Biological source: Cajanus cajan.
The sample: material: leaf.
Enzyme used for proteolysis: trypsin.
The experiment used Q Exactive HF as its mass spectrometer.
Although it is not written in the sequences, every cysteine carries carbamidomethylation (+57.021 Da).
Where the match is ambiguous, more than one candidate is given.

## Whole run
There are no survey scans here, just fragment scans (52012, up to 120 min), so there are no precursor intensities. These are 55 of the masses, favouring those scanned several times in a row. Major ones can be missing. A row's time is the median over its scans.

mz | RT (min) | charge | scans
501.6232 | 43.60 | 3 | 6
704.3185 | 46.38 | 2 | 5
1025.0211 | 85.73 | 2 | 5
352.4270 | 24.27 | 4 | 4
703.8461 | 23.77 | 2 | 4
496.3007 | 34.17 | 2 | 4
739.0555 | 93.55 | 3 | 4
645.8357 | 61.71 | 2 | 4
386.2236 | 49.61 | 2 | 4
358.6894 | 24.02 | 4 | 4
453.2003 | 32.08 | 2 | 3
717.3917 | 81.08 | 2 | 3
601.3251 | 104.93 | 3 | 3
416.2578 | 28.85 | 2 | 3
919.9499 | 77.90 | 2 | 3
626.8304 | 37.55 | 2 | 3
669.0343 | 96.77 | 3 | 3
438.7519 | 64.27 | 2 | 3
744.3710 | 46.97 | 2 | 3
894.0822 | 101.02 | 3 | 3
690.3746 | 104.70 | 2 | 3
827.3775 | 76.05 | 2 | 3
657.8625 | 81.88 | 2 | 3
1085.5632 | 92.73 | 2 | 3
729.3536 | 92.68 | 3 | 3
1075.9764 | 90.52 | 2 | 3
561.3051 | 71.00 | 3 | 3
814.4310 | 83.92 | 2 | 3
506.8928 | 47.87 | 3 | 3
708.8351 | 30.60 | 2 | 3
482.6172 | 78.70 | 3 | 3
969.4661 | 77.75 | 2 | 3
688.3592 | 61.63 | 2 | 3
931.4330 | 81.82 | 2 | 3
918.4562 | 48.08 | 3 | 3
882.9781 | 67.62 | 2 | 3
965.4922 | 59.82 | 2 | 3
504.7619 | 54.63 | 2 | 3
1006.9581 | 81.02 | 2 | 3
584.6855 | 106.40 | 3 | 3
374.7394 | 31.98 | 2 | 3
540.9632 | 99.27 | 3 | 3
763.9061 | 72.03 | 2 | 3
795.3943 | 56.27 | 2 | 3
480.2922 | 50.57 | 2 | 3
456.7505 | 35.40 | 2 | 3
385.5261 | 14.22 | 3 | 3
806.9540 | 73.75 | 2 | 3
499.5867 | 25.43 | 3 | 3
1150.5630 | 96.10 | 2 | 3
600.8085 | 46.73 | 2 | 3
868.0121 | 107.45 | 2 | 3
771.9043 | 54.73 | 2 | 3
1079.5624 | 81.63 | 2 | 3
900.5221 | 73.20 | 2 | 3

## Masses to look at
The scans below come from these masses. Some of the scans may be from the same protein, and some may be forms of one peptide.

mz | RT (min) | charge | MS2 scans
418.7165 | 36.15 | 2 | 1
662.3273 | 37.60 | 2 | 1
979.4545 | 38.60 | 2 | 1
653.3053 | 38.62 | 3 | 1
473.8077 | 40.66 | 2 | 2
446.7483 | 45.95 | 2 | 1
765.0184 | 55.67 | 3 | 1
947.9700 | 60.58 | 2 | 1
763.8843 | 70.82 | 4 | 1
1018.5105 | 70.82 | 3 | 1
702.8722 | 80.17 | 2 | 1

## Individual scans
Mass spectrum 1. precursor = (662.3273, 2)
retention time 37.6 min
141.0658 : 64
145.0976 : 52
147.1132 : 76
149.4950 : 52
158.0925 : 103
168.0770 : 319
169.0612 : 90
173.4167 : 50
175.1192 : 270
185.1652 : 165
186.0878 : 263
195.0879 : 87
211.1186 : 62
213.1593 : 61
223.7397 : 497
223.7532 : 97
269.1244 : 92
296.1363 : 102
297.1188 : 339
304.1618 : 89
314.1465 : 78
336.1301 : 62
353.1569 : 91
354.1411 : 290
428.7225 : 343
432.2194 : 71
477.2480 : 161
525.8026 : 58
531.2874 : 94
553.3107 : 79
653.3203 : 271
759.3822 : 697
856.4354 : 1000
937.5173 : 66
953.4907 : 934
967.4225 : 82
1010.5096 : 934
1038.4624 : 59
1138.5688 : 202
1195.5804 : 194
Labelled peaks: y1 +R 175.1192, y2 +E 304.1618, y3 +Q 432.2194, y4 +V 531.2874, y6 +PM 759.3822, y7 +P 856.4354, y7(2+) 428.7225, y8 +P 953.4907, y8(2+) 477.2480, y9 +G 1010.5096, y10 +Q 1138.5688, y11 +G 1195.5804, b2 +QG 186.0878, b3 +Q 314.1465, b2-H2O 168.0770, b2-NH3 169.0612, b3-H2O 296.1363, b3-NH3 297.1188, b4-H2O 353.1569, b4-NH3 354.1411, a2 158.0925, precursor-H2O(2+) 653.3203
Matches:
1. QGQGPPPMVQER (99%)

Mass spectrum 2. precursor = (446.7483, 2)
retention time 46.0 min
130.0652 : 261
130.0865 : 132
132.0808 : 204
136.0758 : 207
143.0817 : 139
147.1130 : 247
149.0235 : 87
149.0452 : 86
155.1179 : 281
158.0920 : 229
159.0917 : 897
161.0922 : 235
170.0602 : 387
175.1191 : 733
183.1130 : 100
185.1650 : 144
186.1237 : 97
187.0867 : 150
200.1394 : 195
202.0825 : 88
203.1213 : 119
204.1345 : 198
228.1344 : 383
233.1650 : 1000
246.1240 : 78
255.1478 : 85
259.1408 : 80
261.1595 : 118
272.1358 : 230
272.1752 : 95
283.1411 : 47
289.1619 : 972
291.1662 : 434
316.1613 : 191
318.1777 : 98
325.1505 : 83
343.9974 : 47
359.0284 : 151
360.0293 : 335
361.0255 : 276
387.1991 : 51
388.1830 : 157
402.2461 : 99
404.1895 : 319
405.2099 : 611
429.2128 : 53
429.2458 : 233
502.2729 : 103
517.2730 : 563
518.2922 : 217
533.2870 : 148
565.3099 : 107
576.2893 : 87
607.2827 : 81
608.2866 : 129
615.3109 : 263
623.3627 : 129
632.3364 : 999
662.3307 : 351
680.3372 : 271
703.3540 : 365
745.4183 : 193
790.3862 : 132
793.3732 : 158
Labelled peaks: y1 +K 147.1130, y2 +G 204.1345, y3 +S 291.1662, y4 +N 405.2099, y5 +L 518.2922, y6 +N 632.3364, y7 +I 745.4183, b2 +FI 261.1595, y1-NH3 130.0865, y2-H2O 186.1237, y4-H2O 387.1991, y4-NH3 388.1830, y6-NH3 615.3109, a2 233.1650
Matches:
1. FINLNSGK (99%)

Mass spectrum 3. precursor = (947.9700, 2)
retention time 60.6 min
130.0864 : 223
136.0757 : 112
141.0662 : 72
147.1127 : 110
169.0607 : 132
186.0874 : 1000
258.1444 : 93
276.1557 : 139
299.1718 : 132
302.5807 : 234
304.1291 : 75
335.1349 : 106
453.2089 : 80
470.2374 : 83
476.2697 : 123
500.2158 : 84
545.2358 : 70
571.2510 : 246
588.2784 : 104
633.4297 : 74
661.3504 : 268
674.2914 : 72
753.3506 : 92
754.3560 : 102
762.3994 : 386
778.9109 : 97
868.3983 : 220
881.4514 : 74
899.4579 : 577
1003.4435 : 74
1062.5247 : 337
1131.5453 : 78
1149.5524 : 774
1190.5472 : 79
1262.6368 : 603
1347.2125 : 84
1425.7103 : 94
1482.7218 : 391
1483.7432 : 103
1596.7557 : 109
Labelled peaks: y1 +K 147.1127, y2 +E 276.1557, y4 +SL 476.2697, y6 +GQ 661.3504, y7 +T 762.3994, y8 +H 899.4579, y9 +Y 1062.5247, y10 +S 1149.5524, y11 +L 1262.6368, y12 +Y 1425.7103, y13 +G 1482.7218, y14 +N 1596.7557, b2 +AN 186.0874, b3 +L 299.1718, b5 +NG 470.2374, y1-NH3 130.0864, y2-H2O 258.1444, y8-H2O 881.4514, y10-H2O 1131.5453, b2-NH3 169.0607, b5-NH3 453.2089, internal NGY 335.1349, imm Y 136.0757
Matches:
1. ANLNGYLSYHTGQSLEK (99%)

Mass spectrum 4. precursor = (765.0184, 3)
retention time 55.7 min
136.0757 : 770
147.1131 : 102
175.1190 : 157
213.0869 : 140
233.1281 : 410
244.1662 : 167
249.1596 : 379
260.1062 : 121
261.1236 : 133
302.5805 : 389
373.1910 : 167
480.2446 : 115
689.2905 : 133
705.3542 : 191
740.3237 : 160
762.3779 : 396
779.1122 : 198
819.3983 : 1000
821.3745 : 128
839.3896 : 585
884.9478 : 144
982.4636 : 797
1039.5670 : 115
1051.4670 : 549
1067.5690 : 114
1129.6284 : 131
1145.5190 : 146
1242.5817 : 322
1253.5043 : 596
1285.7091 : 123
Labelled peaks: y1 +K 147.1131, y4 +GFE 480.2446, y6 +PQ 705.3542, y7 +G 762.3779, y8 +G 819.3983, y9 +Y 982.4636, y10 +Y 1145.5190, y11 +P 1242.5817, b6 740.3237, b7 +V 839.3896, b9 +PD 1051.4670, b7-H2O 821.3745, internal PD 213.0869, internal PY-CO 233.1281, internal PY 261.1236, imm Y 136.0757
Matches:
1. KHEESEVPDPYYGGPQGFEK (99%)

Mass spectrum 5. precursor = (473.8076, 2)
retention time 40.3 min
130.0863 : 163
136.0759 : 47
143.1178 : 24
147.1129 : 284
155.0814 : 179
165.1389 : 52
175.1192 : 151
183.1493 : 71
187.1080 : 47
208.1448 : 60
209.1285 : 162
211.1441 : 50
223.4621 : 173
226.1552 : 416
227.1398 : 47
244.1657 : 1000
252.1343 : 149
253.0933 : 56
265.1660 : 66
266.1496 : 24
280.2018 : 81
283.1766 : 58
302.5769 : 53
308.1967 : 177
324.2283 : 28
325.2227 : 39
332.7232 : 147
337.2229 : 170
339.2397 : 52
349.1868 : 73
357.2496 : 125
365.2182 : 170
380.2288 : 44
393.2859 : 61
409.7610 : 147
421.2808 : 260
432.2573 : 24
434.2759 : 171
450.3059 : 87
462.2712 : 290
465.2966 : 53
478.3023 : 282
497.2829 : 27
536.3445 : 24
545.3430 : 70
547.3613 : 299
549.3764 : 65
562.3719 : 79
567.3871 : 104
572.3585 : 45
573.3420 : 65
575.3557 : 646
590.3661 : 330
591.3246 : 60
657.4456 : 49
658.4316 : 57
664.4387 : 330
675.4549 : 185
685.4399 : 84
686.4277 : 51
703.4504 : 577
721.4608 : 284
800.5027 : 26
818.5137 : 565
Labelled peaks: no ion series assigned
Matches: unknown

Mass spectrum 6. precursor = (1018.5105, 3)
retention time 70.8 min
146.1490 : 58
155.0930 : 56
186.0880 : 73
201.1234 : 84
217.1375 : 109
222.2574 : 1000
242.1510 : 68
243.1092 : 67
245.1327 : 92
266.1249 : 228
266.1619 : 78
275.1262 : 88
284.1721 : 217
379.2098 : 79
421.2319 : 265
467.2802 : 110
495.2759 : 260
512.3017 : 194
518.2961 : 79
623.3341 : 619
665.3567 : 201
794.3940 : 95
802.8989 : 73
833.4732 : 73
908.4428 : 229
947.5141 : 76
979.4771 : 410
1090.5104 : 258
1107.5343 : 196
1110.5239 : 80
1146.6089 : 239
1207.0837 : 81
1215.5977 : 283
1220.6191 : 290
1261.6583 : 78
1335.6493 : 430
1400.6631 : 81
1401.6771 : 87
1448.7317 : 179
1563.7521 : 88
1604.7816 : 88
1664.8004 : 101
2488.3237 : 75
Labelled peaks: y2 +HK 284.1721, y3 +H 421.2319, y5 +ML 665.3567, y6 +E 794.3940, y7 +N 908.4428, y8 +A 979.4771, y9 +Q 1107.5343, y10 +I 1220.6191, y11 +D 1335.6493, y12 +I 1448.7317, y13 +D 1563.7521, y14 +T 1664.8004, y21(2+) 1110.5239, y23(2+) +PL 1215.5977, b2 +IM 245.1327, b4 +IH 495.2759, b5 +Q 623.3341, b7 +PL 833.4732, b9 +GG 947.5141, b11 +AQ 1146.6089, b16 1604.7816, b16(2+) 802.8989, y2-H2O 266.1619, y9-NH3 1090.5104, y23-NH3(2+) 1207.0837, a2 217.1375, a4 467.2802, internal QG 186.0880, internal IQ 242.1510, internal QGG 243.1092, internal HQ 266.1249, internal HH 275.1262, internal IHQ 379.2098
Matches:
1. IMIHQPLGGAQGGQTDIDIQANEMLHHK with an M+1 precursor (99%)

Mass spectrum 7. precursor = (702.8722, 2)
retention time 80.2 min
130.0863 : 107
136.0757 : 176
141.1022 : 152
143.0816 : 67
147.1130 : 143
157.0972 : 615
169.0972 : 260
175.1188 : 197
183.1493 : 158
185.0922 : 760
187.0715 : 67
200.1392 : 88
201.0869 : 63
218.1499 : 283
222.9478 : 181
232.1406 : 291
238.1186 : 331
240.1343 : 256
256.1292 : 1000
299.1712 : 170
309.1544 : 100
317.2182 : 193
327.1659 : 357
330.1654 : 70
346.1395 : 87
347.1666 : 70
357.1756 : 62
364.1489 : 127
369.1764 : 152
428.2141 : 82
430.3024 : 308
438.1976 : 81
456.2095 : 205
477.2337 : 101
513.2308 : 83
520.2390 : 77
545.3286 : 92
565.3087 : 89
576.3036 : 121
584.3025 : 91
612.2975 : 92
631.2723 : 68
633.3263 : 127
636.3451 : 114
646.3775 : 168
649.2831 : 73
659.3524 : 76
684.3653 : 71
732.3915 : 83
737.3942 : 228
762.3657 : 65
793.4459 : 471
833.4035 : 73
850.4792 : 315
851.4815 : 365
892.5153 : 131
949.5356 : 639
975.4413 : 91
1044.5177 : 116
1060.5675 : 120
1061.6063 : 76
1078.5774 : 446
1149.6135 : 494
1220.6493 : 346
Labelled peaks: y1 +K 147.1130, y2 +A 218.1499, y3 +V 317.2182, y4 +L 430.3024, y5 +D 545.3286, y6 +T 646.3775, y7 +F 793.4459, y8 +V 892.5153, y9 +G 949.5356, y10 +E 1078.5774, y11 +A 1149.6135, y12 +A 1220.6493, y13(2+) +P 659.3524, b2 +SP 185.0922, b3 +A 256.1292, b4 +A 327.1659, b5 +E 456.2095, b6 +G 513.2308, b7 +V 612.2975, b10 +FTD 975.4413, y1-NH3 130.0863, y2-H2O 200.1392, y10-H2O 1060.5675, b3-H2O 238.1186, b4-H2O 309.1544, b5-H2O 438.1976, a2 157.0972, a4 299.1712, a5 428.2141, a7 584.3025, internal PA-CO 141.1022, internal AA 143.0816, internal PA 169.0972, internal EG 187.0715, internal AE 201.0869, internal PAA 240.1343, internal TDL 330.1654, internal FTD-H2O 346.1395, internal AEGV 357.1756, internal FTD 364.1489, internal PAAE 369.1764, internal FTDL 477.2337
Matches:
1. SPAAEGVFTDLVAK (99%)

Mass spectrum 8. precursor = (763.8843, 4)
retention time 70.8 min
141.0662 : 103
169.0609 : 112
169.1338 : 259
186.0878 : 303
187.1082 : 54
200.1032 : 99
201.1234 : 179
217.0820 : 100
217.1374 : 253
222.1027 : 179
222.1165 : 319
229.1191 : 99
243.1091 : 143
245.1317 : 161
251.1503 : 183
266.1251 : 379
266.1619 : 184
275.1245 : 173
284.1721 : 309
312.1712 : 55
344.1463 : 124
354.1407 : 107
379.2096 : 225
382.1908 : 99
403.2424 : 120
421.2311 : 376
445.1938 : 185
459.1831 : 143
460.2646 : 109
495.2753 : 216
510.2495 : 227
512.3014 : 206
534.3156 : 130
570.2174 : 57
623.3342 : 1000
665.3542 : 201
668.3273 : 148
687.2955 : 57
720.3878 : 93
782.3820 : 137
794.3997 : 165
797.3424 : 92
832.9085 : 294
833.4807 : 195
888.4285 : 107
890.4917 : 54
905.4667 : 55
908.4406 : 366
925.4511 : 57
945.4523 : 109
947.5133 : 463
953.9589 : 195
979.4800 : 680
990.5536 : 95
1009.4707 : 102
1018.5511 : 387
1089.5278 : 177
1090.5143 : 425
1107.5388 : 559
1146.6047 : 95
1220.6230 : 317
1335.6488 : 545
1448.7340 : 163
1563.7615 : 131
Labelled peaks: y2 +HK 284.1721, y3 +H 421.2311, y4 +L 534.3156, y5 +M 665.3542, y6 +E 794.3997, y7 +N 908.4406, y8 +A 979.4800, y9 +Q 1107.5388, y10 +I 1220.6230, y11 +D 1335.6488, y11(2+) 668.3273, y12 +I 1448.7340, y13 +D 1563.7615, y13(2+) 782.3820, y14(2+) +T 832.9085, y16(2+) +GQ 925.4511, y17(2+) +G 953.9589, b2 +IM 245.1317, b4 +IH 495.2753, b5 +Q 623.3342, b5(2+) 312.1712, b6 +P 720.3878, b8 +LG 890.4917, b9 +G 947.5133, b10 +A 1018.5511, b11 +Q 1146.6047, y2-H2O 266.1619, y9-H2O 1089.5278, y9-NH3 1090.5143, y15-NH3(2+) 888.4285, y17-NH3(2+) 945.4523, y18-NH3(2+) 1009.4707, a2 217.1374, a10 990.5536, internal QG 186.0878, internal AQ 200.1032, internal DI-CO 201.1234, internal TD 217.0820, internal DI 229.1191, internal QGG 243.1091, internal IH 251.1503, internal HQ 266.1251, internal HH 275.1245, internal DID 344.1463, internal IHQ 379.2096, internal MIH 382.1908, internal TDID 445.1938, internal MIHQ 510.2495
Matches:
1. IMIHQPLGGAQGGQTDIDIQANEMLHHK (99%)

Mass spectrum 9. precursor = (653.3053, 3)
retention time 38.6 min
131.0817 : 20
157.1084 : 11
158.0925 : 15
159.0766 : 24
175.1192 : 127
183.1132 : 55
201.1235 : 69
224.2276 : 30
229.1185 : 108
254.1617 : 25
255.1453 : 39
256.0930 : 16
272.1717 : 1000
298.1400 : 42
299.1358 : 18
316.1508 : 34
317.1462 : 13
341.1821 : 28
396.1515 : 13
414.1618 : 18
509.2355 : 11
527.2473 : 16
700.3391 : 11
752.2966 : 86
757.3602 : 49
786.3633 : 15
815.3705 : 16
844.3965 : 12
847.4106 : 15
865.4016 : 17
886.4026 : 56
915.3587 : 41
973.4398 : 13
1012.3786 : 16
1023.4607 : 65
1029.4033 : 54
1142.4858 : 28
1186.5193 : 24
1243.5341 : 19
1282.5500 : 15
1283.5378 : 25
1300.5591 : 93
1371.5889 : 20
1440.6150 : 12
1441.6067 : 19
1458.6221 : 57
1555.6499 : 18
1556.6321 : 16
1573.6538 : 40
Labelled peaks: y1 +R 175.1192, y2 +P 272.1717, y6 700.3391, y7 +G 757.3602, y8 +E 886.4026, y9 +H 1023.4607, y10 +Y 1186.5193, y11 +N 1300.5591, y16(2+) 865.4016, b2 +ID 229.1185, b3 +S 316.1508, b15(2+) 786.3633, y1-H2O 157.1084, y1-NH3 158.0925, y2-H2O 254.1617, y2-NH3 255.1453, y11-H2O 1282.5500, y11-NH3 1283.5378, b3-H2O 298.1400, b6-H2O 527.2473, a2 201.1235, internal SA-CO 131.0817, internal SA 159.0766, internal SAGT 317.1462
Matches:
1. IDSAGTINYHEGNQADPR (99%)

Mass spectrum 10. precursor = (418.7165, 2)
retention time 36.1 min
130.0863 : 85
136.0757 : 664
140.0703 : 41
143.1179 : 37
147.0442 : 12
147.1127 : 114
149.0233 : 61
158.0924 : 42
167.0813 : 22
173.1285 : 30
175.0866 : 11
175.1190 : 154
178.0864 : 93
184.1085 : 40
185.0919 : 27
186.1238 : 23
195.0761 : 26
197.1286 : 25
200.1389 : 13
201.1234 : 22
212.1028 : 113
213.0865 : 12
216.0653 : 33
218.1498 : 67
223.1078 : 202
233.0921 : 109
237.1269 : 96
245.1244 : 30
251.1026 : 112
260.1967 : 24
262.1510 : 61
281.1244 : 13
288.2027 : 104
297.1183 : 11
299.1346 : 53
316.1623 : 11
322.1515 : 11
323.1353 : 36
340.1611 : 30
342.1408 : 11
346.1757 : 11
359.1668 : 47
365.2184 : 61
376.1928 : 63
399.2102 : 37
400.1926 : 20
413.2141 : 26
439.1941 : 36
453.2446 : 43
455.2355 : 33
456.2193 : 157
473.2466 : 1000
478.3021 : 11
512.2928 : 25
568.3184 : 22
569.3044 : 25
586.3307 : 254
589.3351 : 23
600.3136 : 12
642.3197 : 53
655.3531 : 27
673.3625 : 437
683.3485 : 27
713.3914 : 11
Labelled peaks: y1 +R 175.1190, y2 +S 262.1510, y3 +N 376.1928, y4 +P 473.2466, y4(2+) 237.1269, y5 +L 586.3307, y6 +S 673.3625, b2 +YS 251.1026, y1-NH3 158.0924, y2-NH3 245.1244, y3-NH3 359.1668, y4-H2O 455.2355, y4-NH3 456.2193, y5-H2O 568.3184, y5-NH3 569.3044, y6-H2O 655.3531, b2-H2O 233.0921, b3-H2O 346.1757, a2 223.1078, internal SL-CO 173.1285, internal PN-CO 184.1085, internal SL 201.1234, internal PN 212.1028, internal PNS-H2O 281.1244, internal PNS 299.1346, imm Y 136.0757
Matches:
1. YSLPNSR (99%)

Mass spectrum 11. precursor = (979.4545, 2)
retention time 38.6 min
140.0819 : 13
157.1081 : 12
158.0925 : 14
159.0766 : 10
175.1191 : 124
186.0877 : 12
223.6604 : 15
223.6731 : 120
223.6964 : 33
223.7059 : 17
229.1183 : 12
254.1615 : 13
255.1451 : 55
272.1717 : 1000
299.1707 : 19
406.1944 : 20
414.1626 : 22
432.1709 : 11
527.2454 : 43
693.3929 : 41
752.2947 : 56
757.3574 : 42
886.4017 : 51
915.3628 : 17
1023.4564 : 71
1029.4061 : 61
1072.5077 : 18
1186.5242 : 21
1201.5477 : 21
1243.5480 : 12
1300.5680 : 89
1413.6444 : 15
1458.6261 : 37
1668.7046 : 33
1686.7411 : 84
Same neutral mass as scan 9, at another charge and at about the same time. Recurring here: that scan's b2, y1, y2, y7, y8, y9, y10 and y11.
Labelled peaks: y1 +R 175.1191, y2 +P 272.1717, y7 757.3574, y8 +E 886.4017, y9 +H 1023.4564, y10 +Y 1186.5242, y11 +N 1300.5680, y12 +I 1413.6444, b2 +ID 229.1183, b10 1072.5077, b11 +E 1201.5477, b16 1686.7411, y1-H2O 157.1081, y1-NH3 158.0925, y2-H2O 254.1615, y2-NH3 255.1451, b6-H2O 527.2454, internal SA 159.0766
Matches:
1. IDSAGTINYHEGNQADPR (99%)

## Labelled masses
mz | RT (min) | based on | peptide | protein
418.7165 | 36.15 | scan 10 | YSLPNSR | ATP-dependent Clp protease proteolytic subunit (A0A151RYF7)
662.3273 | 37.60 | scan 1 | QGQGPPPMVQER | ATP-dependent Clp protease proteolytic subunit (A0A151RYF7)
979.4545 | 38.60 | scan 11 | IDSAGTINYHEGNQADPR | acid phosphatase (A0A151TNN4)
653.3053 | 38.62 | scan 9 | IDSAGTINYHEGNQADPR | acid phosphatase (A0A151TNN4)
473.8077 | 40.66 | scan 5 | not assigned | -
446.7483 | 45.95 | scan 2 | FINLNSGK | Uncharacterized protein (A0A151T092)
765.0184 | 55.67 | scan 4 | KHEESEVPDPYYGGPQGFEK | acid phosphatase (A0A151TNN4)
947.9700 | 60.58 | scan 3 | ANLNGYLSYHTGQSLEK | ATP-dependent Clp protease proteolytic subunit (A0A151RYF7)
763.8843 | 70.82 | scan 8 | IMIHQPLGGAQGGQTDIDIQANEMLHHK | ATP-dependent Clp protease proteolytic subunit (A0A151RYF7)
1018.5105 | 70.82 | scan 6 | IMIHQPLGGAQGGQTDIDIQANEMLHHK with an M+1 precursor | ATP-dependent Clp protease proteolytic subunit (A0A151RYF7)
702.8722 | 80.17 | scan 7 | SPAAEGVFTDLVAK | acid phosphatase (A0A151TNN4)

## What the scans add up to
- Scans 1, 3, 6, 8 and 10: 4 peptides of ATP-dependent Clp protease proteolytic subunit (KK1_030780, A0A151RYF7). These scans cover residues 59-70 and 167-218 of its 266 residues.
- Scans 4, 7, 9 and 11: 3 peptides of acid phosphatase (KK1_022297, A0A151TNN4). These scans cover residues 82-95, 104-121 and 192-211 of its 237 residues.